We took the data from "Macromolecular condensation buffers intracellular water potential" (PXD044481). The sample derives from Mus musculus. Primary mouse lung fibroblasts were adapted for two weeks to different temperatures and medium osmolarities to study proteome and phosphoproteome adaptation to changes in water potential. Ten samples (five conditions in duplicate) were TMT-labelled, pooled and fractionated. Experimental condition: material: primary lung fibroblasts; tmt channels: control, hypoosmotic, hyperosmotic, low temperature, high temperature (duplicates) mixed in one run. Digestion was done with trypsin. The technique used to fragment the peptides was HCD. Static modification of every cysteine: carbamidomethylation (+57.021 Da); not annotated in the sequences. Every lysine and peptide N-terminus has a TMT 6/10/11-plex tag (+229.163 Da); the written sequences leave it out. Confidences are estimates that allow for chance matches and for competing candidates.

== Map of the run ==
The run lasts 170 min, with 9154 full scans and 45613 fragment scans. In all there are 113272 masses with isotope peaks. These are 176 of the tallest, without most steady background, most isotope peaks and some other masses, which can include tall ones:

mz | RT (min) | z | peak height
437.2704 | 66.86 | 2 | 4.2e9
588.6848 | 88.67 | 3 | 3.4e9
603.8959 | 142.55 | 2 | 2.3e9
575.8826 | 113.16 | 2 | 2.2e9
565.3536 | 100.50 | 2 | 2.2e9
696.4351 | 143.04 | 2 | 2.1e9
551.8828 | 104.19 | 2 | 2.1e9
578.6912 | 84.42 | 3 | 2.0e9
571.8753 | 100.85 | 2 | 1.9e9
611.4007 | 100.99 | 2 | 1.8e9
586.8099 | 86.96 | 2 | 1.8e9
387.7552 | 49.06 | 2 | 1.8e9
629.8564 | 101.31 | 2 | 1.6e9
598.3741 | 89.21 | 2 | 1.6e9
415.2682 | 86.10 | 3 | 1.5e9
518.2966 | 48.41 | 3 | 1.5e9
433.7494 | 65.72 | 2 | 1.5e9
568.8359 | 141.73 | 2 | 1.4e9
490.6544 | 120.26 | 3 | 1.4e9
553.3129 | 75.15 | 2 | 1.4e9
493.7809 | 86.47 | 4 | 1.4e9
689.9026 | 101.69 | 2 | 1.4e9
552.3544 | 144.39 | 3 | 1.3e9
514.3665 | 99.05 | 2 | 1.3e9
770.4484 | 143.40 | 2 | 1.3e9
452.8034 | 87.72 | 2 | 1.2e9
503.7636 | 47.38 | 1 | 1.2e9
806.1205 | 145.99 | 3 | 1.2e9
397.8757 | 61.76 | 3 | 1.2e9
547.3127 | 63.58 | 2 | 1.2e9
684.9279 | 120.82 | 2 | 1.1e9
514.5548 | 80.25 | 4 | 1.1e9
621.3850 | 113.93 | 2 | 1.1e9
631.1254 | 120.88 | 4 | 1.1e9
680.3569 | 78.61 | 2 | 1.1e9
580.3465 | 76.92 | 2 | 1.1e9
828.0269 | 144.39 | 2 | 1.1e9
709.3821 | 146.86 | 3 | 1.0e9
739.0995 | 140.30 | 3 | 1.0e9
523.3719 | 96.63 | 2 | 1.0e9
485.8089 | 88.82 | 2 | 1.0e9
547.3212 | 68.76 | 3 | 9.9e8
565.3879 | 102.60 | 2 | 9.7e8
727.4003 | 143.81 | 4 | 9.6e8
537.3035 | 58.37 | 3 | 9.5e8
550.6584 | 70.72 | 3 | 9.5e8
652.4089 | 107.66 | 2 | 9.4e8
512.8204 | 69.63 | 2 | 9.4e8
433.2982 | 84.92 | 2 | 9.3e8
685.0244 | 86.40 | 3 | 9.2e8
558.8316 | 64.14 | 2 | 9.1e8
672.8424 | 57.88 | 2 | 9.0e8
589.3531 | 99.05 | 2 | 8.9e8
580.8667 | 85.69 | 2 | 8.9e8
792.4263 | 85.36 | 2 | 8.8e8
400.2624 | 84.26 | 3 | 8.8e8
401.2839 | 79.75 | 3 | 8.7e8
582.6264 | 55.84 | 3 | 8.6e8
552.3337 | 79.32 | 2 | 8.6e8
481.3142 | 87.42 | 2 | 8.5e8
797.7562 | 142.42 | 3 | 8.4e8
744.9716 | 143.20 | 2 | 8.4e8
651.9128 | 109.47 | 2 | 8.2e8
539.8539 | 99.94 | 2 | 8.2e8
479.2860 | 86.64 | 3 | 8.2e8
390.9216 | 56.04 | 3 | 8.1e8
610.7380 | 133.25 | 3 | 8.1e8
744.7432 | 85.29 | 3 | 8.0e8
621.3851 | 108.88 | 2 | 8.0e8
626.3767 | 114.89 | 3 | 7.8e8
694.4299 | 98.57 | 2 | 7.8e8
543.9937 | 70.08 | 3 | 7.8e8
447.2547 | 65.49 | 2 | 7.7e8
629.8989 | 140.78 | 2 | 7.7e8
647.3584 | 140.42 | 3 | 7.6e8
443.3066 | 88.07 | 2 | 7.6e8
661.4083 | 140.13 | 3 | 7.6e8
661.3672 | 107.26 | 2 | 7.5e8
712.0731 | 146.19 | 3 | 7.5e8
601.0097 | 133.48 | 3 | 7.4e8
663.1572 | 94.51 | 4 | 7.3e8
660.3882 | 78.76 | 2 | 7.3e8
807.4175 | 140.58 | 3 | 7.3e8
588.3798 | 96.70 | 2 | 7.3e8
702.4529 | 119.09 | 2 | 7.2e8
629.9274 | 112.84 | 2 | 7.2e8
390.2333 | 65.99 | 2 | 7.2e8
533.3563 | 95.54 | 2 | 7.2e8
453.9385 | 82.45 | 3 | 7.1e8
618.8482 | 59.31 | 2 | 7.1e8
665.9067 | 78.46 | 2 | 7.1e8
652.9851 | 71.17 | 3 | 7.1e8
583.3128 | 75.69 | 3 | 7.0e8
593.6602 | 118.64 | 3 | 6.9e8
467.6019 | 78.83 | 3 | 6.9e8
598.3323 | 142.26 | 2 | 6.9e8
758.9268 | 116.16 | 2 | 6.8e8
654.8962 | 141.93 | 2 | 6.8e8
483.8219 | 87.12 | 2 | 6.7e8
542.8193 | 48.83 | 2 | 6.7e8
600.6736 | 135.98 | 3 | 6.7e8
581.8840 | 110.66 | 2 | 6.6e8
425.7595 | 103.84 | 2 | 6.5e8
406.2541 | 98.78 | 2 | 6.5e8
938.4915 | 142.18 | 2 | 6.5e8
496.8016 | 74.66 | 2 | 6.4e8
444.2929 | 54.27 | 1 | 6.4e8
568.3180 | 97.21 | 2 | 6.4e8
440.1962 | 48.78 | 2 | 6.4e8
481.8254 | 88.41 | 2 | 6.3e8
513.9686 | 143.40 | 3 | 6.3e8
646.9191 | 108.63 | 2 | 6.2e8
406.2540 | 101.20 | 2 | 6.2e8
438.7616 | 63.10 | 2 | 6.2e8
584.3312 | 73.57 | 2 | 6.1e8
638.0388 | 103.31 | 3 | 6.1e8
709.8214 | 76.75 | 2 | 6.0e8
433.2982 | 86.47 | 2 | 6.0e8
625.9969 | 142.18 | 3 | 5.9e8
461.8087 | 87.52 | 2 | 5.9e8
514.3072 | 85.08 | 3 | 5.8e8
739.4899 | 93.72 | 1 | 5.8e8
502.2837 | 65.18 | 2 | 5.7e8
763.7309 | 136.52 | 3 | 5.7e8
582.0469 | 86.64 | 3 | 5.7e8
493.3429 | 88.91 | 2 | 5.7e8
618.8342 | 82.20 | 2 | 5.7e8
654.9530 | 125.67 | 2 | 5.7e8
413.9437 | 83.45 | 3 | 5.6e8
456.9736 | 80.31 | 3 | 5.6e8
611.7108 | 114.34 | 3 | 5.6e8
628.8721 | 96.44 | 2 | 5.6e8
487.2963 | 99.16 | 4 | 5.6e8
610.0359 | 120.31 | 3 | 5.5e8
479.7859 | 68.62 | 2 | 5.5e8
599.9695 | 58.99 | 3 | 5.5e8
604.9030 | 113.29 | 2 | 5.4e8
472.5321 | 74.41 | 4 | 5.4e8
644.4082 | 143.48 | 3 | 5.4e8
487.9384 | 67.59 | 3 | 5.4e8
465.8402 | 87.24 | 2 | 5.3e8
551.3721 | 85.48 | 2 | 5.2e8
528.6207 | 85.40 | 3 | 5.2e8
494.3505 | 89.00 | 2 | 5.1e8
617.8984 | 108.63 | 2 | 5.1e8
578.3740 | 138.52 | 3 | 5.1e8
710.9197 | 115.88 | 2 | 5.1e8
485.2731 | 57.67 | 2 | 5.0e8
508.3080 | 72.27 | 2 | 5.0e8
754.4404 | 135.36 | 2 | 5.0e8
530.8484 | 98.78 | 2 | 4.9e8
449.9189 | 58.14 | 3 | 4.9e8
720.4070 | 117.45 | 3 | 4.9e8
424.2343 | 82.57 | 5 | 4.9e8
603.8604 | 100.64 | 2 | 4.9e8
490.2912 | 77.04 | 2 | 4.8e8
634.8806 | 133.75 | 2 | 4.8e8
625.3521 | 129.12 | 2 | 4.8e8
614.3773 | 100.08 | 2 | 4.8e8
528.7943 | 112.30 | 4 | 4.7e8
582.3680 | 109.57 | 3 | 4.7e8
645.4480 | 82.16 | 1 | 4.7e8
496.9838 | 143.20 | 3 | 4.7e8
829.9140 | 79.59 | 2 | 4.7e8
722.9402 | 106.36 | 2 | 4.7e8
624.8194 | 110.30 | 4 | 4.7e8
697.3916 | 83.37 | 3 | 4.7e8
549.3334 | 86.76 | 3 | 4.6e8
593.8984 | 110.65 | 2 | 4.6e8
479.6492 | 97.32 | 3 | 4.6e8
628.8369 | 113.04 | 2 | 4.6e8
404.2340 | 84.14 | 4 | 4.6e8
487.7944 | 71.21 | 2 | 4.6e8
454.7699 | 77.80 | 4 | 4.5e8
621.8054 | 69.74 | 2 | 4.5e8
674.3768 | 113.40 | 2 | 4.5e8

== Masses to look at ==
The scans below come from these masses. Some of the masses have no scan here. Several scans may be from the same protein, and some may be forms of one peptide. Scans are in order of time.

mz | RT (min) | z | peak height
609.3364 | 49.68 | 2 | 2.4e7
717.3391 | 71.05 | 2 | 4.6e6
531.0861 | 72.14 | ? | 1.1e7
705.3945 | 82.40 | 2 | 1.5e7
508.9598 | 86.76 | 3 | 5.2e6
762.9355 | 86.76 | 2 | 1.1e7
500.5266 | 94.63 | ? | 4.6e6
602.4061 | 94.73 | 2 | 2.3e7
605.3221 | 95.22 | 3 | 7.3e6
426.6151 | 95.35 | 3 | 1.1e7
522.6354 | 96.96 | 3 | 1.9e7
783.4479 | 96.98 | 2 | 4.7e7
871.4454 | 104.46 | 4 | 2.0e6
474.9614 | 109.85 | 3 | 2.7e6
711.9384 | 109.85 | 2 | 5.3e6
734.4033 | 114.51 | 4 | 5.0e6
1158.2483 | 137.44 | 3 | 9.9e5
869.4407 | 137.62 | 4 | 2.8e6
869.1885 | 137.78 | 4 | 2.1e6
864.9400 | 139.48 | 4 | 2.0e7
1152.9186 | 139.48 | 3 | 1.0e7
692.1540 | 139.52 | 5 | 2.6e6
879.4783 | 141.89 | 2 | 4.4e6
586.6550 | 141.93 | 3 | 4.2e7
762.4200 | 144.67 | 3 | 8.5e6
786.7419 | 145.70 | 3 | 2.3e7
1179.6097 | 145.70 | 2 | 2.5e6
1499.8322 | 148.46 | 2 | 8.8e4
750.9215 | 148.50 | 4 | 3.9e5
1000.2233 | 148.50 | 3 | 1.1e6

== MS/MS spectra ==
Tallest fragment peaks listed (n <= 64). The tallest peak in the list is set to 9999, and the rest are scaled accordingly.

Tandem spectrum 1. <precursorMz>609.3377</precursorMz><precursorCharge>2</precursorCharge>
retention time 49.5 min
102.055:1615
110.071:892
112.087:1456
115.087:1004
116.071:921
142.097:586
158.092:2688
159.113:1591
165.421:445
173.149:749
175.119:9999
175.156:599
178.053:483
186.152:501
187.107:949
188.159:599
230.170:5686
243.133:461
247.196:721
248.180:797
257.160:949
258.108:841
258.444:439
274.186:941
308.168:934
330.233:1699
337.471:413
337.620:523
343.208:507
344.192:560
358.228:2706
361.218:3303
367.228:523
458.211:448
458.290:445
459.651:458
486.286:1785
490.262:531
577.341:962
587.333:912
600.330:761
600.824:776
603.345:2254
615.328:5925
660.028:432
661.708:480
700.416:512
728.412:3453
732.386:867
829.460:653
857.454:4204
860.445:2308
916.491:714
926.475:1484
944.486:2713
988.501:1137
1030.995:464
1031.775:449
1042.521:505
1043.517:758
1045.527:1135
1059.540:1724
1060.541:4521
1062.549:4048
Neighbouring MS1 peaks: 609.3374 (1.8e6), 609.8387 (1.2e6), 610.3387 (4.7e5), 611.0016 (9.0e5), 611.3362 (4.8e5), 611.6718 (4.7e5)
Plausible peptides:
- QQELESVR (near certain, 99%)
Source protein: Switch-associated protein 70 (Swap70, Q6A028)
Peaks accounted for:
mz,ion
175.119,y(1)
615.328,b(3)
230.170,whole tag
857.454,b(5)
728.412,b(4)
361.218,y(3)
944.486,b(6)
358.228,b(1)
158.092,y(1)-NH3
860.445,y(7)
603.345,y(5)
486.286,b(2)
330.233,a(1)
102.055,imm. E
159.113,int. SV-CO
926.475,b(6)-H2O
112.087,imm. R-NH3
187.107,int. SV
257.160,y(2)-NH3
274.186,y(2)
587.333,a(3)
732.386,y(6)
258.108,int. QE
600.824,precursor-NH3^2+
600.330,precursor-H2O^2+
916.491,a(6)
829.460,a(5)
344.192,y(3)-NH3
490.262,y(4)
700.416,a(4)
343.208,y(3)-H2O
243.133,int. EL
458.290,a(2)

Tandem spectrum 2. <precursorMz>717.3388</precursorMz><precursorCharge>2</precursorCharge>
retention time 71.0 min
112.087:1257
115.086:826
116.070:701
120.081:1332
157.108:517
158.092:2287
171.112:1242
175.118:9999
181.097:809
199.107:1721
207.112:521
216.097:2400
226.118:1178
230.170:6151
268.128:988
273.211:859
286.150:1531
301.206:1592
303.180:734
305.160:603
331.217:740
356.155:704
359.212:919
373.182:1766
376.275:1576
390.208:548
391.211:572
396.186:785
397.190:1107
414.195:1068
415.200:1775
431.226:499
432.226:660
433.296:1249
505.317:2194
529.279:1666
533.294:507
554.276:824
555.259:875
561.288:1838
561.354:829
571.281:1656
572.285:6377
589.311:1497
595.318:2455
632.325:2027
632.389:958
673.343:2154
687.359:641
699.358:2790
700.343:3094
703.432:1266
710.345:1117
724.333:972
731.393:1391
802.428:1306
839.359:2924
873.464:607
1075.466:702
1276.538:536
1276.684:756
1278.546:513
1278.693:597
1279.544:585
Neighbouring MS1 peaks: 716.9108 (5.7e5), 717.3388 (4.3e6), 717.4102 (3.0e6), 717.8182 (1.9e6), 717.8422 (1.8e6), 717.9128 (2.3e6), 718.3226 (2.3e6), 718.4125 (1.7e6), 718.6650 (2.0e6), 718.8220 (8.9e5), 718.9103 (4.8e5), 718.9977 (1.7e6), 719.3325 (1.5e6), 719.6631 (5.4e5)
Plausible peptides:
- ESYDDVSSFR (very likely, 90%)
Source protein: Probable rRNA-processing protein EBP2 (Ebna1bp2, Q9D903)
Peaks accounted for:
mz,ion
175.118,y(1)
230.170,whole tag
839.359,b(5)
595.318,y(5)
158.092,y(1)-NH3
120.081,imm. F
112.087,imm. R-NH3
710.345,y(6)
724.333,b(4)
359.212,b(1)
331.217,a(1)
1075.466,y(9)
305.160,y(2)-NH3
391.211,y(3)-H2O
157.108,y(1)-H2O

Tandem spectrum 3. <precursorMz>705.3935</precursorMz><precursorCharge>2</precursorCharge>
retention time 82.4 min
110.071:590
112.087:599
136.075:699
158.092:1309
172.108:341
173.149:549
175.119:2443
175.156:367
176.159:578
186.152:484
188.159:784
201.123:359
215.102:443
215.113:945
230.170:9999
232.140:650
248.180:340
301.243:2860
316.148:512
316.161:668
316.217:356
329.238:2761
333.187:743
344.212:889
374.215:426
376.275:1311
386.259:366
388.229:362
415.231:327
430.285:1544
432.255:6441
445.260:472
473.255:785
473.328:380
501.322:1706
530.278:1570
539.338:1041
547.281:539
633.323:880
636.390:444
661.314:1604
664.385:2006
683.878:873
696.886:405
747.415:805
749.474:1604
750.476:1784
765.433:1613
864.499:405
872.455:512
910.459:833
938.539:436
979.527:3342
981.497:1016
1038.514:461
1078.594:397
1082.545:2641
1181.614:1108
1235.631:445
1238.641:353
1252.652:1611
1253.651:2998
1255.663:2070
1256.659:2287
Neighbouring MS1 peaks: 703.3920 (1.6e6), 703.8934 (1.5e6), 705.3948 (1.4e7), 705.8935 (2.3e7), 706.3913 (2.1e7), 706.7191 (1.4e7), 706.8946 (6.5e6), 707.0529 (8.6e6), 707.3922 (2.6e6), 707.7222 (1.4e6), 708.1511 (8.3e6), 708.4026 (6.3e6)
Plausible peptides:
- NEGMPIYK (near certain, 99%)
Source protein: DnaJ homolog subfamily A member 4 (Dnaja4, Q9JMC3)
Peaks accounted for:
mz,ion
230.170,whole tag
661.314,b(4)
749.474,y(4)
530.278,b(3)
376.275,y(1)
539.338,y(2)
344.212,b(1)
633.323,a(4)
473.255,b(2)
136.075,imm. Y
445.260,a(2)
696.886,precursor-NH3^2+
316.217,a(1)

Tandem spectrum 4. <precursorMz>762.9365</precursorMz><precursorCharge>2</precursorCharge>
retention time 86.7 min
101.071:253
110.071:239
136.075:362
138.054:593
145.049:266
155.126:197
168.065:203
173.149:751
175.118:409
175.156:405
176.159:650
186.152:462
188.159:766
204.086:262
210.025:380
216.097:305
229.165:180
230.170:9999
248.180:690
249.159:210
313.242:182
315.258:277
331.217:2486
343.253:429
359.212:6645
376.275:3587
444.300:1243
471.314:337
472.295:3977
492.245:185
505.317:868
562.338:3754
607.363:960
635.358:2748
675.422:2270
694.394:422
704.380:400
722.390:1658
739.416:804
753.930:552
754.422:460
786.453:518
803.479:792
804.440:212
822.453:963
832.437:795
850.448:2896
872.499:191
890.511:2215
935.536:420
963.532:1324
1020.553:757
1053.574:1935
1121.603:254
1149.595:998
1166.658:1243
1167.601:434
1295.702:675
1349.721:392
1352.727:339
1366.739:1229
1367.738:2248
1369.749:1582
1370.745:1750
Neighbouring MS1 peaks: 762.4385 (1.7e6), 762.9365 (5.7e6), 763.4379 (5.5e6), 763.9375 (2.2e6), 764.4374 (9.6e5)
Plausible peptides:
- ELYSQLGEK (near certain, 99%)
Source protein: Negative elongation factor B (Nelfb, Q8C4Y3)
Peaks accounted for:
mz,ion
230.170,whole tag
359.212,b(1)
472.295,b(2)
562.338,y(3)
376.275,y(1)
850.448,b(5)
635.358,b(3)
331.217,a(1)
675.422,y(4)
890.511,y(6)
1053.574,y(7)
722.390,b(4)
963.532,b(6)
444.300,a(2)
1166.658,y(8)
1149.595,b(8)
822.453,a(5)
607.363,a(3)
505.317,y(2)
832.437,b(5)-H2O
803.479,y(5)
1020.553,b(7)
753.930,precursor-H2O^2+
786.453,y(5)-NH3
754.422,precursor-NH3^2+
694.394,a(4)
935.536,a(6)
704.380,b(4)-H2O
136.075,imm. Y
216.097,int. SQ
1121.603,a(8)
101.071,imm. Q
872.499,y(6)-H2O
492.245,int. LYSQ

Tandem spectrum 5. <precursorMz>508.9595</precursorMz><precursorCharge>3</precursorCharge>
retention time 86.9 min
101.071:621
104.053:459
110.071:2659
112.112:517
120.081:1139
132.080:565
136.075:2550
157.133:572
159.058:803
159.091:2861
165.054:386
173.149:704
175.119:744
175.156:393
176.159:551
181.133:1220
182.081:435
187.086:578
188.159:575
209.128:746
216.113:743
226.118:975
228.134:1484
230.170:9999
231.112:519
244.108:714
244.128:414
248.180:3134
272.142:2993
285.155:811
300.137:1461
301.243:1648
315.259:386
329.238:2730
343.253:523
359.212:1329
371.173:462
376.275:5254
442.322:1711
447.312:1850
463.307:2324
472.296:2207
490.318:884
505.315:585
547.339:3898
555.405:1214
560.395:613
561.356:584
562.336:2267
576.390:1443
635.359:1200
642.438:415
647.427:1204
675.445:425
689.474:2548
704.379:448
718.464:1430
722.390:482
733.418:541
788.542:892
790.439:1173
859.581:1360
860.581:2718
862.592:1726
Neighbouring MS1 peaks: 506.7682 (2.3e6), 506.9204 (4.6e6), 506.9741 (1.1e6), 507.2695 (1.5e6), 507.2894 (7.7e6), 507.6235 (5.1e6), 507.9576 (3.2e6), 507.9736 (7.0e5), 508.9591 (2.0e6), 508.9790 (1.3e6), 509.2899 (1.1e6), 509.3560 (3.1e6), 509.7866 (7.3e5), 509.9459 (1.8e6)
Same neutral mass as scan 4, at another charge and at about the same time. The peaks in common include scan 4's b(1), b(2), b(3), b(4), y(1), y(2) and y(3).
Plausible peptides:
- ELYSQLGEK (near certain, 99%)
Source protein: Negative elongation factor B (Nelfb, Q8C4Y3)
Peaks accounted for:
mz,ion
230.170,whole tag
376.275,y(1)
136.075,imm. Y
562.336,y(3)
472.296,b(2)
359.212,b(1)
635.359,b(3)
101.071,imm. Q
505.315,y(2)
722.390,b(4)
704.379,b(4)-H2O

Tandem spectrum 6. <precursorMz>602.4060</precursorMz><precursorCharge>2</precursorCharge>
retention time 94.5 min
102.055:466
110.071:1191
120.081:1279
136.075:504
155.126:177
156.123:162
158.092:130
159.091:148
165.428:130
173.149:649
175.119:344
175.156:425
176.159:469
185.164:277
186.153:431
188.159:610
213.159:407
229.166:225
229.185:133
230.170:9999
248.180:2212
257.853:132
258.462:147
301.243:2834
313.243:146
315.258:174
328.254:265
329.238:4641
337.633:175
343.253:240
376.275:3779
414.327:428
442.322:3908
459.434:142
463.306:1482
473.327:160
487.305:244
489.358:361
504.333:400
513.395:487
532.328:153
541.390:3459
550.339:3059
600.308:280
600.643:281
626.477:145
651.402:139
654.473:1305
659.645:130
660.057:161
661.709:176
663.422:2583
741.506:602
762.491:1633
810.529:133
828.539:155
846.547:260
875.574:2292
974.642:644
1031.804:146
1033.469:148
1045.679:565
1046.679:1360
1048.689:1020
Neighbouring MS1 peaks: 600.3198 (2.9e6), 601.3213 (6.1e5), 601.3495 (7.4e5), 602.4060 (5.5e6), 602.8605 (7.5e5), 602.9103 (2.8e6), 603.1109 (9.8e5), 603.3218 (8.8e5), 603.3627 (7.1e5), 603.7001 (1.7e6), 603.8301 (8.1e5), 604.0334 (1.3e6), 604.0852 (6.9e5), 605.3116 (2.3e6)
Plausible peptides:
- VLVISSK (near certain, 99%)
Source protein: DnaJ homolog subfamily A member 4 (Dnaja4, Q9JMC3)
Peaks accounted for:
mz,ion
230.170,whole tag
329.238,b(1)
442.322,b(2)
376.275,y(1)
541.390,b(3)
550.339,y(3)
301.243,a(1)
663.422,y(4)
875.574,y(6)
762.491,y(5)
463.306,y(2)
654.473,b(4)
741.506,b(5)
513.395,a(3)
414.327,a(2)
213.159,int. LV
185.164,int. LV-CO
828.539,b(6)
532.328,y(3)-H2O
626.477,a(4)
810.529,b(6)-H2O

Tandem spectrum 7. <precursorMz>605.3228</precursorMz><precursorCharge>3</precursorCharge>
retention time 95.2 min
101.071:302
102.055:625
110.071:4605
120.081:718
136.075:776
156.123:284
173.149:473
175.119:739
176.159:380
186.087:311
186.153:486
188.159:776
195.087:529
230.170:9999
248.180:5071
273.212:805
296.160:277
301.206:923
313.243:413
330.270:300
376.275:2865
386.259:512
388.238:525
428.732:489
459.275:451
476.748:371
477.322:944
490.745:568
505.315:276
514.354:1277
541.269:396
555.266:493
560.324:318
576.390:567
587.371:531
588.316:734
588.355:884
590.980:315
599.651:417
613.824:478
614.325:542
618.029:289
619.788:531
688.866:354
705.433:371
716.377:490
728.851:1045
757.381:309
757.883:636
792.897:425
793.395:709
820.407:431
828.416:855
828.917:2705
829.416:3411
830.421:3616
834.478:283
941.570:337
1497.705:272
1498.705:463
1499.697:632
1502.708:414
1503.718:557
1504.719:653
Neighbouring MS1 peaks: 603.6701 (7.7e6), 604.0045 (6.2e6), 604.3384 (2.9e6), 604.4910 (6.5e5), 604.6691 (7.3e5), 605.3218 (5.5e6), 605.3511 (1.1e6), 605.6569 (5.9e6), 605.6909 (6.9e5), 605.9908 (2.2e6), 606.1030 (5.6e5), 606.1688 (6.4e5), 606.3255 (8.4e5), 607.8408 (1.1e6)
Plausible peptides:
- ASAEQIEEEVTK, carrying a sodium ion in place of a proton (+21.982 Da) at an undetermined site (very likely, 90%)
Source protein: Histidine--tRNA ligase, cytoplasmic (Hars1, Q61035)
Peaks accounted for:
mz,ion
230.170,whole tag
376.275,y(1)
477.322,y(2)
301.206,b(1)
273.212,a(1)
588.316,b(4)
102.055,imm. E
576.390,y(3)
614.325,y(8)^2+ isotope
388.238,b(2)
716.377,b(5)
613.824,y(8)^2+
459.275,b(3)
599.651,precursor-NH3^3+
705.433,y(4)
560.324,a(4)
757.381,y(11)^2+
101.071,imm. Q
834.478,y(5)

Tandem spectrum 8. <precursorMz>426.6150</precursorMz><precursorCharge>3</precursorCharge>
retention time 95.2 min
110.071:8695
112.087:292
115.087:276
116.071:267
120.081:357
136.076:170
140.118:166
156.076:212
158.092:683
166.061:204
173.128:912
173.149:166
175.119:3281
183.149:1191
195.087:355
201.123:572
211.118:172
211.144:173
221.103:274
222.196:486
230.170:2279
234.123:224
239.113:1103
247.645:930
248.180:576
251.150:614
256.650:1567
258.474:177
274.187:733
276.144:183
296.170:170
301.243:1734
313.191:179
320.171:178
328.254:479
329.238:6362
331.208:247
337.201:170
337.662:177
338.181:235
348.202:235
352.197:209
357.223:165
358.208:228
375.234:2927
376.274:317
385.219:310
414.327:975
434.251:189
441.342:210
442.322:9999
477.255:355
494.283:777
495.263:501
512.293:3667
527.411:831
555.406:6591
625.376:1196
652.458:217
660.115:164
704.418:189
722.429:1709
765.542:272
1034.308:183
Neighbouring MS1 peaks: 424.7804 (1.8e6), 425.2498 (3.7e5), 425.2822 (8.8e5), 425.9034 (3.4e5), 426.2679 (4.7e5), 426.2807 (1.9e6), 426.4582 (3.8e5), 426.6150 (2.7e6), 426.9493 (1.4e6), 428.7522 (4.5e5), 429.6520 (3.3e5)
Plausible peptides: none found

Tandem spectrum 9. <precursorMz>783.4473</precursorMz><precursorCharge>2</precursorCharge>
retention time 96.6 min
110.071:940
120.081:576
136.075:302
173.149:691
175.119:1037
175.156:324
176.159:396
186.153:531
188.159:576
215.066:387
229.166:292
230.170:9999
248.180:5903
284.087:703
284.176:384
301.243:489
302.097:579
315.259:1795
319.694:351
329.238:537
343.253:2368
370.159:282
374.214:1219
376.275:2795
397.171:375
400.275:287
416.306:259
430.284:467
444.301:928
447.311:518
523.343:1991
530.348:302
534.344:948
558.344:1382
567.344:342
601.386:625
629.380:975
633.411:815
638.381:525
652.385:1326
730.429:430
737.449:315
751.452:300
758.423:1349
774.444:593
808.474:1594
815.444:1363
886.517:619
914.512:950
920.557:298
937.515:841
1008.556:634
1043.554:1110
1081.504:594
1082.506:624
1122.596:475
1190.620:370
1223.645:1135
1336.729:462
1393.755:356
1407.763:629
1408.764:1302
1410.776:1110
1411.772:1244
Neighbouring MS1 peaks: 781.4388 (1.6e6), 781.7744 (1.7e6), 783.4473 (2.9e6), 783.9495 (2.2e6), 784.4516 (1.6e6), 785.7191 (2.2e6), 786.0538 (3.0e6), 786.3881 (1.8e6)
Plausible peptides:
- LTNAEGVEFK (near certain, 99%)
Source protein: Signal recognition particle subunit SRP72 (Srp72, F8VQC1)
Peaks accounted for:
mz,ion
230.170,whole tag
376.275,y(1)
343.253,b(1)
523.343,y(2)
315.259,a(1)
808.474,y(5)
558.344,b(3)
815.444,b(6)
758.423,b(5)
652.385,y(3)
1223.645,y(9)
1043.554,b(8)
629.380,b(4)
914.512,b(7)
444.301,b(2)
937.515,y(6)
1008.556,y(7)
601.386,a(4)
886.517,a(7)
774.444,precursor-H2O^2+
120.081,imm. F
1122.596,y(8)
730.429,a(5)
1190.620,b(9)
530.348,a(3)
751.452,y(4)
416.306,a(2)

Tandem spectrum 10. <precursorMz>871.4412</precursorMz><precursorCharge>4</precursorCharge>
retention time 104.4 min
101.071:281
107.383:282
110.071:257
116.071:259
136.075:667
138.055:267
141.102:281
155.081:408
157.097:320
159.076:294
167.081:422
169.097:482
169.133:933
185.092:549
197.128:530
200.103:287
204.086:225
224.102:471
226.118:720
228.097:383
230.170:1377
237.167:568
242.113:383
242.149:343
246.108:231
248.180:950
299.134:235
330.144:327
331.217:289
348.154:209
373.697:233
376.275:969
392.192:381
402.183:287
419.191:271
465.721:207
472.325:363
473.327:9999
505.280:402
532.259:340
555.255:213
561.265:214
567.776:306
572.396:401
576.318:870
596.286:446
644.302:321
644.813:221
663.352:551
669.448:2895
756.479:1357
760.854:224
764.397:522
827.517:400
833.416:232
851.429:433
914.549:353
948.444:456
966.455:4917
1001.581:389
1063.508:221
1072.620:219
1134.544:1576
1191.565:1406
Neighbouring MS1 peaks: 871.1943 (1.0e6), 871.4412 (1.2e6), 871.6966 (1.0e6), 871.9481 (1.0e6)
Plausible peptides:
- TSSASTSDPAGPSYAAATLQ[Deamidated]ASSAASSASPVPK (toss-up, 60%)
- TSSASTSDPAGPSYAAATLQASSAASSASPVPK as its M+1 isotope (long shot, 30%)
Source protein: DNA repair protein XRCC1 (Xrcc1, Q60596)
Fragments explained for the leading candidate:
mz,ion
473.327,y(2)
966.455,b(8)
669.448,y(4)
1134.544,b(10)
1191.565,b(11)
230.170,whole tag
756.479,y(5)
376.275,y(1)
169.133,int. PV-CO
576.318,b(4)
226.118,int. PAG
136.075,imm. Y
237.167,y(2)^2+
663.352,b(5)
185.092,int. PS
197.128,int. PV
764.397,b(6)
169.097,int. PA
224.102,int. GPS-H2O
948.444,b(8)-H2O
851.429,b(7)
167.081,int. PS-H2O
155.081,int. GP
505.280,b(3)
572.396,y(3)
827.517,y(6)
1001.581,y(8)
228.097,int. SSA-H2O
242.113,int. GPS
914.549,y(7)
330.144,int. PSY-H2O
157.097,int. PS-CO
159.076,int. SA
331.217,b(1)
141.102,int. PA-CO
419.191,int. PSYA
833.416,b(7)-H2O
246.108,int. SSA
1063.508,b(9)
1072.620,y(9)
561.265,int. PSYAAA
348.154,int. PSY

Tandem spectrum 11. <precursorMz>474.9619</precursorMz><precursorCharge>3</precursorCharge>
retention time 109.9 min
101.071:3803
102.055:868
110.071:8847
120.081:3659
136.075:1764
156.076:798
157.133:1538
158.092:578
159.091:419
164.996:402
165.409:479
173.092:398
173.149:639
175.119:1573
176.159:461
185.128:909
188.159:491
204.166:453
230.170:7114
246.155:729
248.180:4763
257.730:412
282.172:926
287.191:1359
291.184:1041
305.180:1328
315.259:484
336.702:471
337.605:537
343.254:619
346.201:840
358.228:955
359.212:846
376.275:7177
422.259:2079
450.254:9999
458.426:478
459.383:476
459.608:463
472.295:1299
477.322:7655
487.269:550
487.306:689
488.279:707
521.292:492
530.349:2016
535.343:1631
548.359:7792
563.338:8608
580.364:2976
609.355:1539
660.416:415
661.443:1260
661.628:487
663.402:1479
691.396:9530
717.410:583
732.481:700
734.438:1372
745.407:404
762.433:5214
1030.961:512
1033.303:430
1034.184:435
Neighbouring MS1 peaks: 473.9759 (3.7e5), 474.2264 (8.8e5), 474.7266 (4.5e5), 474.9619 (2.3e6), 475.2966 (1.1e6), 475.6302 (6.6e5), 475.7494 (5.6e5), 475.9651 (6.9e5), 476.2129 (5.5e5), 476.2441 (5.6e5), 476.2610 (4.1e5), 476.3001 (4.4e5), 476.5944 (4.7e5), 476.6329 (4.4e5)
Plausible peptides:
- GYLQALATK (near certain, 99%)
Source protein: Serine/threonine-protein kinase MRCK gamma (Cdc42bpg, Q80UW5)
Peaks accounted for:
mz,ion
450.254,b(2)
691.396,b(4)
563.338,b(3)
548.359,y(3)
477.322,y(2)
376.275,y(1)
230.170,whole tag
762.433,b(5)
101.071,imm. Q
422.259,a(2)
530.349,y(3)-H2O
136.075,imm. Y
535.343,a(3)
157.133,int. AL-CO
663.402,a(4)
734.438,a(5)
287.191,b(1)
661.443,y(4)
358.228,y(5)-NH3^2+
185.128,int. AL
732.481,y(5)
745.407,b(5)-NH3
173.092,int. AT

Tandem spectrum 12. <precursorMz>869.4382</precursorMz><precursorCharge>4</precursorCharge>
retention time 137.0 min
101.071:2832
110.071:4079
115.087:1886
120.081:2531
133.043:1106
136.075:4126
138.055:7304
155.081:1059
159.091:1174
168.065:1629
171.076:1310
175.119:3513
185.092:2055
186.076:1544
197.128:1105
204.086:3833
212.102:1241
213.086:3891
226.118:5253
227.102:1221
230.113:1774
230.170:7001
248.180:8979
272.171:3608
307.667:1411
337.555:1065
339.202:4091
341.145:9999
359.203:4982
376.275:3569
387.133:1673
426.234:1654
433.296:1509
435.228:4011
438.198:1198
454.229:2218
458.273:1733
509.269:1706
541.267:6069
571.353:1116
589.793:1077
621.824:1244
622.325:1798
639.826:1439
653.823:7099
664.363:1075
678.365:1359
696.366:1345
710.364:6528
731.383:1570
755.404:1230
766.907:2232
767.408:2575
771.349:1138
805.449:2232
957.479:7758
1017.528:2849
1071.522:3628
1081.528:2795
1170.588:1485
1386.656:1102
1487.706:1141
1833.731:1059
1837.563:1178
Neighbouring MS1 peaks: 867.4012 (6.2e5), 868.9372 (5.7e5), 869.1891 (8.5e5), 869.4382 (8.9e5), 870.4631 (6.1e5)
Plausible peptides:
- M[Oxidation]QHLNPDPQLIPDQITTDVNPECLVSPR as its M+2 isotope (very likely, 95%)
- M[Oxidation]QHLNPDPQLIPDQ[Deamidated]ITTDVNPECLVSPR as its M+1 isotope (long shot, 5%)
Source protein: Fermitin family homolog 2 (Fermt2, Q8CIB5)
Fragments explained for the leading candidate:
mz,ion
341.145,int. DPQ
957.479,y(8)
653.823,b(9)^2+
230.170,whole tag
710.364,b(10)^2+
541.267,b(7)^2+
359.203,y(3)
339.202,int. PQL
110.071,imm. H
435.228,b(5)^2+
1071.522,y(9)
272.171,y(2)
175.119,y(1)
1017.528,b(7)-CH4SO
101.071,imm. Q
1081.528,b(7)
767.408,b(11)^2+ isotope
766.907,b(11)^2+
805.449,b(5)-CH4SO
454.229,int. DPQL
458.273,y(4)
387.133,int. PEC
731.383,y(6)
1170.588,y(10)
755.404,b(4)
438.198,int. PDPQ
1487.706,y(13)
571.353,y(5)
133.043,imm. C(cam)
1386.656,y(12)
589.793,b(8)^2+
664.363,int. PDPQLI

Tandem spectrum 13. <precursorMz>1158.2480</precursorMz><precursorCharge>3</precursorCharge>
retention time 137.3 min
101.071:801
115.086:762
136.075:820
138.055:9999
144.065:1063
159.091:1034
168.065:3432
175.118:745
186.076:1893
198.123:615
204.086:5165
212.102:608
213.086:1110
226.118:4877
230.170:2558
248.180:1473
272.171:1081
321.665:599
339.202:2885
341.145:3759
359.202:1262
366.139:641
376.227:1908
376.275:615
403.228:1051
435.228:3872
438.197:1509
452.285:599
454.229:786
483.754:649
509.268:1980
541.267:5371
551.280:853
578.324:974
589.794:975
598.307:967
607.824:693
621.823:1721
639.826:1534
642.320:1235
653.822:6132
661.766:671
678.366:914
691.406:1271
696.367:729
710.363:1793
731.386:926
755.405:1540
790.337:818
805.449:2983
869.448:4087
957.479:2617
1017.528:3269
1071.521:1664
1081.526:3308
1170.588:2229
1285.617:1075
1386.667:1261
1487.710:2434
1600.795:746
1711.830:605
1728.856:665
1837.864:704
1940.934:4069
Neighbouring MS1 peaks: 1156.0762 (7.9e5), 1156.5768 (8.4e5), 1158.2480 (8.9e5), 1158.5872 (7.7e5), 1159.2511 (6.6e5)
Plausible peptides:
- M[Oxidation]QHLNPDPQLIPDQITTDVNPECLVSPR (near certain, 99%)
Source protein: Fermitin family homolog 2 (Fermt2, Q8CIB5)
Peaks accounted for:
mz,ion
653.822,b(9)^2+
541.267,b(7)^2+
226.118,int. PQ
869.448,b(5)
1940.934,y(17)
435.228,b(5)^2+
341.145,int. DPQ
1081.526,b(7)
1017.528,b(7)-CH4SO
805.449,b(5)-CH4SO
339.202,int. PQL
957.479,y(8)
230.170,whole tag
1487.710,y(13)
1170.588,y(10)
710.363,b(10)^2+
1071.521,y(9)
755.405,b(4)
438.197,int. PDPQ
691.406,b(4)-CH4SO
359.202,y(3)
1386.667,y(12)
642.320,b(3)
213.086,int. PD
272.171,y(2)
1285.617,y(11)
589.794,b(8)^2+
578.324,b(3)-CH4SO
731.386,y(6)
551.280,int. PDPQL
101.071,imm. Q
454.229,int. DPQL
1600.795,y(14)
175.118,y(1)
1728.856,y(15)
483.754,b(6)^2+
198.123,int. PQ-CO
212.102,int. NP
1711.830,y(15)-NH3
321.665,b(3)^2+
452.285,int. PQLI

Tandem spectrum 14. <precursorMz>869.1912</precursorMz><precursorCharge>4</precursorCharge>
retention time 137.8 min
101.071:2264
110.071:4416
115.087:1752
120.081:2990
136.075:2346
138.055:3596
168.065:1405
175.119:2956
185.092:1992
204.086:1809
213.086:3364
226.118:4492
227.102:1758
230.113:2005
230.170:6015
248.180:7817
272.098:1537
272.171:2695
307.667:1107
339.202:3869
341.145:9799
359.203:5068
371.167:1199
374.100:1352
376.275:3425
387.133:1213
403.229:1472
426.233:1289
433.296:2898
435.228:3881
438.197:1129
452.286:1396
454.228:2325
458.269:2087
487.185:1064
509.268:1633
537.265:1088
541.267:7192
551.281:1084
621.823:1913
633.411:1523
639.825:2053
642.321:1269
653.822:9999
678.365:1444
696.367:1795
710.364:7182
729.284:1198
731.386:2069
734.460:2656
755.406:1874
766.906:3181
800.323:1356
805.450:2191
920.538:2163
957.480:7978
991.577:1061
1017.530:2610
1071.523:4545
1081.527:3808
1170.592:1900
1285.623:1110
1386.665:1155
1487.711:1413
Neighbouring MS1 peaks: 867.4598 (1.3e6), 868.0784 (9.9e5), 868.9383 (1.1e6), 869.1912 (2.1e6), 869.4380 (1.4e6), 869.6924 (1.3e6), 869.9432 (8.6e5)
Plausible peptides:
- M[Oxidation]QHLNPDPQLIPDQITTDVNPECLVSPR as its M+1 isotope (near certain, 98%)
Source protein: Fermitin family homolog 2 (Fermt2, Q8CIB5)
Peaks accounted for:
mz,ion
653.822,b(9)^2+
341.145,int. DPQ
957.480,y(8)
541.267,b(7)^2+
710.364,b(10)^2+
230.170,whole tag
359.203,y(3)
1071.523,y(9)
226.118,int. PQ
110.071,imm. H
435.228,b(5)^2+
339.202,int. PQL
1081.527,b(7)
213.086,int. PD
766.906,b(11)^2+
175.119,y(1)
272.171,y(2)
1017.530,b(7)-CH4SO
454.228,int. DPQL
101.071,imm. Q
805.450,b(5)-CH4SO
458.269,y(4)
731.386,y(6)
185.092,int. SP
1170.592,y(10)
755.406,b(4)
227.102,int. PE
1487.711,y(13)
452.286,int. PQLI
642.321,b(3)
387.133,int. PEC
1386.665,y(12)
438.197,int. PDPQ
1285.623,y(11)
551.281,int. PDPQL

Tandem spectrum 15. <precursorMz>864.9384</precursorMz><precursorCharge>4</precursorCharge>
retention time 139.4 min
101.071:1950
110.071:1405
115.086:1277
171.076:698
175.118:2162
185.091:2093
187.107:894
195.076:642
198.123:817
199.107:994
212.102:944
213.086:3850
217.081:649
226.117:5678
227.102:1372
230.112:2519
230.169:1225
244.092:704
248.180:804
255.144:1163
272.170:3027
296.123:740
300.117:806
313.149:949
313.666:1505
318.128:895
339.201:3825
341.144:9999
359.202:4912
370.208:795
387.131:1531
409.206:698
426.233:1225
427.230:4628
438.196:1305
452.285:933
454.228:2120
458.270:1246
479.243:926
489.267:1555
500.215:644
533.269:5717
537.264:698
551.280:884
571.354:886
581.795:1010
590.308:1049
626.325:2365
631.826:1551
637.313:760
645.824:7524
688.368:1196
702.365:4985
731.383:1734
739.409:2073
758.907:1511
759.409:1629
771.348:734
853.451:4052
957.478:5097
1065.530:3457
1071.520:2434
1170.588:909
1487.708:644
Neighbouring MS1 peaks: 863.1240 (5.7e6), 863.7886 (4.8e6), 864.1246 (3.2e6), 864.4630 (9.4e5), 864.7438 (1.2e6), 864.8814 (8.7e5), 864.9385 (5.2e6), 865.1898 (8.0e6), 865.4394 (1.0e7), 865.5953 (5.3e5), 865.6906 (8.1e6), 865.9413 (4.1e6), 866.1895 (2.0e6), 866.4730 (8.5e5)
Compared with scan 13, the neutral mass is about 16.00 Da lighter. Shared peaks include scan 13's y(1), y(2), y(3), y(6), y(8), y(9), y(10) and y(13). Shifted by that mass, divided by the ion's charge: scan 13's b(3) to 626.325, b(3)^2+ to 313.666, b(4) to 739.409, b(5) to 853.451, b(5)^2+ to 427.230.
Plausible peptides:
- MQHLNPDPQLIPDQITTDVNPECLVSPR (near certain, 99%)
Source protein: Fermitin family homolog 2 (Fermt2, Q8CIB5)
Peaks accounted for:
mz,ion
341.144,int. DPQ
645.824,b(9)^2+
533.269,b(7)^2+
226.117,int. PQ
957.478,y(8)
702.365,b(10)^2+
359.202,y(3)
427.230,b(5)^2+
853.451,b(5)
213.086,int. PD
339.201,int. PQL
1065.530,b(7)
272.170,y(2)
1071.520,y(9)
626.325,b(3)
175.118,y(1)
454.228,int. DPQL
185.091,int. SP
739.409,b(4)
101.071,imm. Q
731.383,y(6)
759.409,b(11)^2+ isotope
489.267,b(2)
387.131,int. PEC
758.907,b(11)^2+
313.666,b(3)^2+
110.071,imm. H
227.102,int. PE
438.196,int. PDPQ
458.270,y(4)
230.169,whole tag
255.144,y(2)-NH3
581.795,b(8)^2+
199.107,int. PE-CO
212.102,int. NP
452.285,int. PQLI
479.243,y(8)^2+
1170.588,y(10)
318.128,int. TTD
187.107,int. VS
571.354,y(5)
551.280,int. PDPQL
198.123,int. PQ-CO
300.117,int. TTD-H2O
370.208,b(4)^2+
637.313,b(9)-NH3^2+
244.092,int. DQ
217.081,int. TD
500.215,int. PECL
1487.708,y(13)

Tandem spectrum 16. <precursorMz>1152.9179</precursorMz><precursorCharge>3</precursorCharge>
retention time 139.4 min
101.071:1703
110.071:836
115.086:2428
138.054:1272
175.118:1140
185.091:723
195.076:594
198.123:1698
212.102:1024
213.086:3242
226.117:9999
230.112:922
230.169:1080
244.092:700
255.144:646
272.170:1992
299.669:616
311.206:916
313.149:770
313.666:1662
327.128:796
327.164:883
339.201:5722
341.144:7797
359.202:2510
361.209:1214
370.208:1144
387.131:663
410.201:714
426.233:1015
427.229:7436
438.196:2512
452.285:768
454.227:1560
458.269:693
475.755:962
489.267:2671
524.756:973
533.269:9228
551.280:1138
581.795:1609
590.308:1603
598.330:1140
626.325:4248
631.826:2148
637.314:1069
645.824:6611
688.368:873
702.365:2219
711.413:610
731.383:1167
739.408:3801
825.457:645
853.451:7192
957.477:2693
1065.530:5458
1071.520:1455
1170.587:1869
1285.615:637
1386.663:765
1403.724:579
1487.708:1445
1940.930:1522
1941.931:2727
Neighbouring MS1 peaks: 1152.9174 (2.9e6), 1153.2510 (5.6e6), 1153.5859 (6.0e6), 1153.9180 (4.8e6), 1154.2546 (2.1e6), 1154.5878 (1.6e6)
Same neutral mass as scan 15, at another charge and at about the same time. Shared peaks include scan 15's y(2), y(3), y(4), y(6), y(8), y(9), y(10) and y(13).
Plausible peptides:
- MQHLNPDPQLIPDQITTDVNPECLVSPR (near certain, 99%)
Source protein: Fermitin family homolog 2 (Fermt2, Q8CIB5)
Peaks accounted for:
mz,ion
226.117,int. PQ
533.269,b(7)^2+
341.144,int. DPQ
427.229,b(5)^2+
853.451,b(5)
645.824,b(9)^2+
339.201,int. PQL
1065.530,b(7)
626.325,b(3)
739.408,b(4)
213.086,int. PD
1941.931,y(17) isotope
957.477,y(8)
489.267,b(2)
438.196,int. PDPQ
359.202,y(3)
702.365,b(10)^2+
272.170,y(2)
1170.587,y(10)
101.071,imm. Q
198.123,int. PQ-CO
313.666,b(3)^2+
581.795,b(8)^2+
454.227,int. DPQL
1940.930,y(17)
1071.520,y(9)
1487.708,y(13)
361.209,b(1)
731.383,y(6)
370.208,b(4)^2+
175.118,y(1)
598.330,a(3)
551.280,int. PDPQL
230.169,whole tag
637.314,b(9)-NH3^2+
212.102,int. NP
524.756,b(7)-NH3^2+
475.755,b(6)^2+
110.071,imm. H
327.128,int. NPD
452.285,int. PQLI
1386.663,y(12)
185.091,int. SP
244.092,int. DQ
458.269,y(4)
387.131,int. PEC
255.144,y(2)-NH3
825.457,a(5)
1285.615,y(11)
711.413,a(4)
1403.724,b(10)

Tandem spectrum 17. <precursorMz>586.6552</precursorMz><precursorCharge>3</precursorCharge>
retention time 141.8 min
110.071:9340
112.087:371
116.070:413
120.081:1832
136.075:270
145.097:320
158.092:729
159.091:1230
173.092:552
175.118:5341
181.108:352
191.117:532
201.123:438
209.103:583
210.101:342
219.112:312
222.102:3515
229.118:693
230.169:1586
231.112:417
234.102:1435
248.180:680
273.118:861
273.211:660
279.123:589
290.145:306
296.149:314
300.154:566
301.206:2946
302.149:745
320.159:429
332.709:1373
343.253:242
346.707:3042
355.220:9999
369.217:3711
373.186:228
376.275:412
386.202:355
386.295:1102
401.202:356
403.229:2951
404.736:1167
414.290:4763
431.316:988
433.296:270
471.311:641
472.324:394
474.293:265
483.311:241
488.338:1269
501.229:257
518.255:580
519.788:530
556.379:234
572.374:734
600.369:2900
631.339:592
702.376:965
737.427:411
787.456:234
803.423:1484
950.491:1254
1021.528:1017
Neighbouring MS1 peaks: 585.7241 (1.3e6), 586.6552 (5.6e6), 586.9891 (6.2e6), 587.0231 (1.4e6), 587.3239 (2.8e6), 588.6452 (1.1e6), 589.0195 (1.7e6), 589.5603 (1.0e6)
Plausible peptides:
- AIWHAFTALDLDR (near certain, 99%)
Source protein: Switch-associated protein 70 (Swap70, Q6A028)
Peaks accounted for:
mz,ion
110.071,imm. H
175.118,y(1)
414.290,b(2)
369.217,b(4)^2+
403.229,y(3)
301.206,b(1)
600.369,b(3)
120.081,imm. F
230.169,whole tag
803.423,y(7)
950.491,y(8)
159.091,imm. W
404.736,b(5)^2+
386.295,a(2)
1021.528,y(9)
702.376,y(6)
273.118,y(2)-NH3
302.149,int. AFT-H2O
572.374,a(3)
158.092,y(1)-NH3
229.118,int. LD
273.211,a(1)
631.339,y(5)
209.103,int. HA
518.255,y(4)
300.154,int. ALD
173.092,int. TA
191.117,int. AF-CO
519.788,b(7)-H2O^2+
201.123,int. LD-CO
320.159,int. AFT
737.427,b(4)
112.087,imm. R-NH3
401.202,int. TALD
386.202,y(3)-NH3
181.108,int. HA-CO
145.097,int. TA-CO
219.112,int. AF
290.145,y(2)
501.229,y(4)-NH3

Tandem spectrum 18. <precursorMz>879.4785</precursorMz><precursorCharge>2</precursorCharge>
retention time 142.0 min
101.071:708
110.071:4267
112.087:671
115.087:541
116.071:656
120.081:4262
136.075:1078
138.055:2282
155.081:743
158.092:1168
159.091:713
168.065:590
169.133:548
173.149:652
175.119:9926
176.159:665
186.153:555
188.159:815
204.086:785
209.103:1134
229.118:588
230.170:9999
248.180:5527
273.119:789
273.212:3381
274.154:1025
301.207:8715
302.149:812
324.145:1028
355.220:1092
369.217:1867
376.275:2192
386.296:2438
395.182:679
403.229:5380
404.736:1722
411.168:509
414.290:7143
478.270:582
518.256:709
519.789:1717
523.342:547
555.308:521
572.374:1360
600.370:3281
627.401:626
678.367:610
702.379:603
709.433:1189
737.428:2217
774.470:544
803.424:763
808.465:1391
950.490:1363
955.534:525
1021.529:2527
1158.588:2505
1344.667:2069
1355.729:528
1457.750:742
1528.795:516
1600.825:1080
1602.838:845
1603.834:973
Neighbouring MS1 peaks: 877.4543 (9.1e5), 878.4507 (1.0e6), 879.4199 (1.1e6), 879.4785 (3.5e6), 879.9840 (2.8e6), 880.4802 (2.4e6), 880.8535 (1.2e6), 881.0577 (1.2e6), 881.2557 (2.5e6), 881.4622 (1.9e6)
The same neutral mass as scan 17, in a different charge state and at about the same time. Shared peaks include that scan's b(4), y(1), y(3), y(4), y(6), y(7), y(8) and y(9).
Plausible peptides:
- AIWHAFTALDLDR (near certain, 99%)
Source protein: Switch-associated protein 70 (Swap70, Q6A028)
Peaks accounted for:
mz,ion
230.170,whole tag
175.119,y(1)
301.207,b(1)
414.290,b(2)
403.229,y(3)
110.071,imm. H
120.081,imm. F
273.212,a(1)
600.370,b(3)
1021.529,y(9)
1158.588,y(10)
386.296,a(2)
737.428,b(4)
1344.667,y(11)
519.789,b(7)-H2O^2+
808.465,b(5)
950.490,y(8)
572.374,a(3)
709.433,a(4)
158.092,y(1)-NH3
209.103,int. HA
324.145,int. WH
273.119,y(2)-NH3
803.424,y(7)
1457.750,y(12)
159.091,imm. W
518.256,y(4)
395.182,int. WHA
112.087,imm. R-NH3
678.367,b(10)^2+
702.379,y(6)
229.118,int. LD
478.270,b(6)^2+
1355.729,b(10)
955.534,b(6)
555.308,b(8)-H2O^2+

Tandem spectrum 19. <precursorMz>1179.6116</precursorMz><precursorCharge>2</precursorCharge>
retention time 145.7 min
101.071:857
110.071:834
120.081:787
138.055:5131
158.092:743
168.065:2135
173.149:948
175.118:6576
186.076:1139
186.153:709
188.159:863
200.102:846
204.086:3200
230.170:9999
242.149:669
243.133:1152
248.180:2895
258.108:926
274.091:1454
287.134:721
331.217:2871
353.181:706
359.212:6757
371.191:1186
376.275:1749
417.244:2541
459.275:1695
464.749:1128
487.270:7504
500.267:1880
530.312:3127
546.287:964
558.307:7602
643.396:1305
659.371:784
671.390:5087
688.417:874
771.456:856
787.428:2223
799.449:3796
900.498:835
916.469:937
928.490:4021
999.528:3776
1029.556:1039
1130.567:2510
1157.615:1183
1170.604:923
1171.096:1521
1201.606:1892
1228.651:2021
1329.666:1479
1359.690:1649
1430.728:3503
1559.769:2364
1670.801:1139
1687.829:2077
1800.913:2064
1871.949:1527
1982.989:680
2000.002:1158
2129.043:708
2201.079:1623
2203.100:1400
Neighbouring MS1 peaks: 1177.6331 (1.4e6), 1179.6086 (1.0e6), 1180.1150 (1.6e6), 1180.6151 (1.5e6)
Plausible peptides:
- EQALQEAMAQLEQLELER (near certain, 99%)
Source protein: Switch-associated protein 70 (Swap70, Q6A028)
Peaks accounted for:
mz,ion
230.170,whole tag
558.307,b(3)
487.270,b(2)
359.212,b(1)
175.118,y(1)
671.390,b(4)
928.490,b(6)
799.449,b(5)
999.528,b(7)
1430.728,y(12)
530.312,a(3)
331.217,a(1)
417.244,y(3)
1130.567,b(8)
1559.769,y(13)
787.428,y(6)
1687.829,y(14)
1800.913,y(15)
1228.651,y(10)
1201.606,b(9)
459.275,a(2)
1359.690,y(11)
1871.949,y(16)
1171.096,precursor-NH3^2+
1329.666,b(10)
643.396,a(4)
371.191,int. LQE
1157.615,y(9)
2000.002,y(17)
243.133,int. LE
1670.801,y(14)-NH3
1029.556,y(8)
546.287,y(4)
916.469,y(7)
258.108,int. QE
1170.604,precursor-H2O^2+
101.071,imm. Q
771.456,a(5)
200.102,int. QA
900.498,a(6)
659.371,y(5)
158.092,y(1)-NH3
287.134,y(2)-NH3
353.181,int. LQE-H2O
1982.989,y(17)-NH3
242.149,int. LQ

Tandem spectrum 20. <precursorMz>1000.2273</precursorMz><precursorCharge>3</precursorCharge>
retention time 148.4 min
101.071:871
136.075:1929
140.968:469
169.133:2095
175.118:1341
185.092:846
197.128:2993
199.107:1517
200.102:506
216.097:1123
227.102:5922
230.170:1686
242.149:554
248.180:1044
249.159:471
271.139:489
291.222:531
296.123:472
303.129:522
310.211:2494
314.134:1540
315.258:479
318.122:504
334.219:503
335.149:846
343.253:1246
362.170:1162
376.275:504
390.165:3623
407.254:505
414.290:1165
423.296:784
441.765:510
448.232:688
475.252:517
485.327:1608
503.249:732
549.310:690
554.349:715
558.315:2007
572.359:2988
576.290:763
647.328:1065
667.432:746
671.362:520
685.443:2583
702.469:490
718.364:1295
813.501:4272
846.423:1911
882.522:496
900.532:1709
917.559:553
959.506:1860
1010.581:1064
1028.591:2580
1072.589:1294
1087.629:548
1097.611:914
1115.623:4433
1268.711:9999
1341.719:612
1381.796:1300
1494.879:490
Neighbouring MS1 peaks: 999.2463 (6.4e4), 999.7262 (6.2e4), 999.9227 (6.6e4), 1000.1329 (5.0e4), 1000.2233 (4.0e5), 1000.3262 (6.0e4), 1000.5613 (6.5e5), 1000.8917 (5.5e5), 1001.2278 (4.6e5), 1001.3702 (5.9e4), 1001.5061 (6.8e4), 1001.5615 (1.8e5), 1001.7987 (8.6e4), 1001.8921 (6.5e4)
Plausible peptides:
- IAASLQSQSPEYLLPVLIQAAQLCR (near certain, 99%)
Source protein: Signal recognition particle subunit SRP72 (Srp72, F8VQC1)
Peaks accounted for:
mz,ion
1268.711,y(11)
227.102,int. PE
1115.623,b(9)
813.501,b(6)
390.165,int. PEY
197.128,int. PV
572.359,b(4)
685.443,b(5)
1028.591,b(8)
310.211,int. LPV
169.133,int. PV-CO
136.075,imm. Y
846.423,y(7)
959.506,y(8)
900.532,b(7)
230.170,whole tag
485.327,b(3)
314.134,int. SPE
199.107,int. PE-CO
175.118,y(1)
1381.796,y(12)
718.364,y(6)
1072.589,y(9)
343.253,b(1)
414.290,b(2)
216.097,int. QS
647.328,y(5)
1010.581,b(8)-H2O
1097.611,b(9)-H2O
101.071,imm. Q
185.092,int. SP
335.149,y(2)
423.296,int. LLPV
576.290,y(4)
667.432,b(5)-H2O
503.249,int. PEYL
554.349,b(4)-H2O
448.232,y(3)
1341.719,b(11)
242.149,int. LQ
1087.629,a(9)
303.129,int. SQS
200.102,int. QA
318.122,y(2)-NH3
882.522,b(7)-H2O
1494.879,y(13)
271.139,int. QAA
315.258,a(1)
296.123,int. SPE-H2O

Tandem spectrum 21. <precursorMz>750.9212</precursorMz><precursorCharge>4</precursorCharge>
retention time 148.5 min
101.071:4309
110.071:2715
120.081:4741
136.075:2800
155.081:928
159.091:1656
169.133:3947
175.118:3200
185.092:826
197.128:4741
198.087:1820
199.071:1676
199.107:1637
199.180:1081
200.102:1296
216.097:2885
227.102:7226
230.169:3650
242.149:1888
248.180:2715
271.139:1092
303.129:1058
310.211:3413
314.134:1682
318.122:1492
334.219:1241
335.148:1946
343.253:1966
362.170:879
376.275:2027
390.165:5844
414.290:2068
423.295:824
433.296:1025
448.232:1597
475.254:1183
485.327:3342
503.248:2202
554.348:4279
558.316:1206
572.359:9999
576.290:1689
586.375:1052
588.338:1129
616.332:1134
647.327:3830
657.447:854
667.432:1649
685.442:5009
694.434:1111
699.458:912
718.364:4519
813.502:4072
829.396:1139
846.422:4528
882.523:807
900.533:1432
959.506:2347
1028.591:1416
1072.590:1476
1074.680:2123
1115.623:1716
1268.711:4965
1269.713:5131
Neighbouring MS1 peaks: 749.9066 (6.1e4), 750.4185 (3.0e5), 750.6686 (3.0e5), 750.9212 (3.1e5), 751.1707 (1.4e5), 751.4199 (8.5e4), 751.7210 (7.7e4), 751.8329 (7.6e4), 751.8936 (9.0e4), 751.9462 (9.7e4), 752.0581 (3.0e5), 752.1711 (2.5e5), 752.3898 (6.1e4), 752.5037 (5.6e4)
Plausible peptides:
- IAASLQSQSPEYLLPVLIQAAQLCR as its M+2 isotope (near certain, 99%)
Source protein: Signal recognition particle subunit SRP72 (Srp72, F8VQC1)
Peaks accounted for:
mz,ion
572.359,b(4)
227.102,int. PE
390.165,int. PEY
1269.713,y(11) isotope
685.442,b(5)
1268.711,y(11)
197.128,int. PV
846.422,y(7)
718.364,y(6)
101.071,imm. Q
554.348,b(4)-H2O
813.502,b(6)
169.133,int. PV-CO
647.327,y(5)
230.169,whole tag
310.211,int. LPV
485.327,b(3)
175.118,y(1)
216.097,int. QS
136.075,imm. Y
959.506,y(8)
503.248,int. PEYL
414.290,b(2)
343.253,b(1)
335.148,y(2)
242.149,int. LQ
198.087,int. QS-H2O
1115.623,b(9)
576.290,y(4)
314.134,int. SPE
667.432,b(5)-H2O
199.107,int. PE-CO
448.232,y(3)
318.122,y(2)-NH3
1072.590,y(9)
900.533,b(7)
1028.591,b(8)
200.102,int. QA
829.396,y(7)-NH3
616.332,int. PEYLL
271.139,int. QAA
303.129,int. SQS
657.447,a(5)
185.092,int. SP
423.295,int. LLPV
882.523,b(7)-H2O

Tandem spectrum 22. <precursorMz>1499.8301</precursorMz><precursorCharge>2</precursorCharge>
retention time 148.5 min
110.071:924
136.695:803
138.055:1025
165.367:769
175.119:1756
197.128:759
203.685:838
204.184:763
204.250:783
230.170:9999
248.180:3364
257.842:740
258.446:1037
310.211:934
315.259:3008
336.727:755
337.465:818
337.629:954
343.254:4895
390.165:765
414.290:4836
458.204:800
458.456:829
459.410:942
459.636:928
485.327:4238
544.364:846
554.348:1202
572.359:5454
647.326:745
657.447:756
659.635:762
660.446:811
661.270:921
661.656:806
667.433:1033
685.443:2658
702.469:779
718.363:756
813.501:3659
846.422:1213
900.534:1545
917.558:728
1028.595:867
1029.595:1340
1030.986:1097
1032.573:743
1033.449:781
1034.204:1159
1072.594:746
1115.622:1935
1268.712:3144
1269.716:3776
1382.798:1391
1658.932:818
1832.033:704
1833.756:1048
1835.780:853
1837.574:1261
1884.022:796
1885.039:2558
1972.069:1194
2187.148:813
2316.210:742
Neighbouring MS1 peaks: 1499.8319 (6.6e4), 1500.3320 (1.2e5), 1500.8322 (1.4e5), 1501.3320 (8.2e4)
The same neutral mass as scan 20, at another charge and at about the same time. Shared peaks include that scan's b(8), b(9), y(1), y(5), y(6), y(7), y(9) and y(11).
Plausible peptides:
- IAASLQSQSPEYLLPVLIQAAQLCR (near certain, 99%)
Source protein: Signal recognition particle subunit SRP72 (Srp72, F8VQC1)
Peaks accounted for:
mz,ion
230.170,whole tag
572.359,b(4)
343.254,b(1)
414.290,b(2)
485.327,b(3)
1269.716,y(11) isotope
813.501,b(6)
1268.712,y(11)
315.259,a(1)
685.443,b(5)
1115.622,b(9)
175.119,y(1)
900.534,b(7)
846.422,y(7)
554.348,b(4)-H2O
667.433,b(5)-H2O
310.211,int. LPV
1028.595,b(8)
544.364,a(4)
1884.022,y(16)
390.165,int. PEY
197.128,int. PV
657.447,a(5)
718.363,y(6)
1072.594,y(9)
647.326,y(5)

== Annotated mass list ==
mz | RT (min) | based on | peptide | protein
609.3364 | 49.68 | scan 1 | QQELESVR | Swap70
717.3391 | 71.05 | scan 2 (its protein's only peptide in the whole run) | ESYDDVSSFR | Ebna1bp2 (rests on one peptide)
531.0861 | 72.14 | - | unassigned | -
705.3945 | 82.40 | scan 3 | NEGMPIYK | Dnaja4
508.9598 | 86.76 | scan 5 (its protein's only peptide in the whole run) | ELYSQLGEK | Nelfb (rests on one peptide)
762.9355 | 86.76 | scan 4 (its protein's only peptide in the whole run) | ELYSQLGEK | Nelfb (rests on one peptide)
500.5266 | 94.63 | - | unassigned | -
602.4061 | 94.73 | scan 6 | VLVISSK | Dnaja4
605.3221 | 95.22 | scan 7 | ASAEQIEEEVTK with a sodium ion in place of a proton (+21.982 Da); the site is not settled | Hars1
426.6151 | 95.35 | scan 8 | unassigned | -
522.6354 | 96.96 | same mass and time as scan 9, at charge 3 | LTNAEGVEFK | Srp72
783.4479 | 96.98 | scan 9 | LTNAEGVEFK | Srp72
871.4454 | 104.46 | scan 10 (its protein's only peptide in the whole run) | TSSASTSDPAGPSYAAATLQ[Deamidated]ASSAASSASPVPK (uncertain) | Xrcc1 (rests on one peptide)
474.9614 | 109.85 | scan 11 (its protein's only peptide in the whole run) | GYLQALATK | Cdc42bpg (rests on one peptide)
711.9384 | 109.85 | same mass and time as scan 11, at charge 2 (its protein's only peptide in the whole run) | GYLQALATK | Cdc42bpg (rests on one peptide)
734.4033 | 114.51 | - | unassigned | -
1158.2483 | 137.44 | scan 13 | M[Oxidation]QHLNPDPQLIPDQITTDVNPECLVSPR | Fermt2
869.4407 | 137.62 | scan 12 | M[Oxidation]QHLNPDPQLIPDQITTDVNPECLVSPR as its M+2 isotope | Fermt2
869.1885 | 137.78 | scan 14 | M[Oxidation]QHLNPDPQLIPDQITTDVNPECLVSPR as its M+1 isotope | Fermt2
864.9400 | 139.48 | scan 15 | MQHLNPDPQLIPDQITTDVNPECLVSPR | Fermt2
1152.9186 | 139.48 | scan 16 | MQHLNPDPQLIPDQITTDVNPECLVSPR | Fermt2
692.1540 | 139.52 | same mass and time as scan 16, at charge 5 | MQHLNPDPQLIPDQITTDVNPECLVSPR | Fermt2
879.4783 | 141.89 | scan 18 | AIWHAFTALDLDR | Swap70
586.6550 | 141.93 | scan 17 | AIWHAFTALDLDR | Swap70
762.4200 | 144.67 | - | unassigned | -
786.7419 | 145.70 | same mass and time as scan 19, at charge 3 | EQALQEAMAQLEQLELER | Swap70
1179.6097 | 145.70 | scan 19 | EQALQEAMAQLEQLELER | Swap70
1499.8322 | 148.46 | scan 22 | IAASLQSQSPEYLLPVLIQAAQLCR | Srp72
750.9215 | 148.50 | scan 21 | IAASLQSQSPEYLLPVLIQAAQLCR as its M+2 isotope | Srp72
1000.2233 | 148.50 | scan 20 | IAASLQSQSPEYLLPVLIQAAQLCR | Srp72

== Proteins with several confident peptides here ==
- Scans 1, 17, 18 and 19: 3 peptides of Switch-associated protein 70 (Swap70, Q6A028). These scans cover residues 11-23, 352-359 and 493-510 of its 585 residues.
- Scans 3 and 6: 2 peptides of DnaJ homolog subfamily A member 4 (Dnaja4, Q9JMC3). These scans cover residues 285-291 and 306-313 of its 397 residues.
- Scans 9, 20, 21 and 22: 2 peptides of Signal recognition particle subunit SRP72 (Srp72, F8VQC1). These scans cover residues 288-297 and 326-350 of its 671 residues.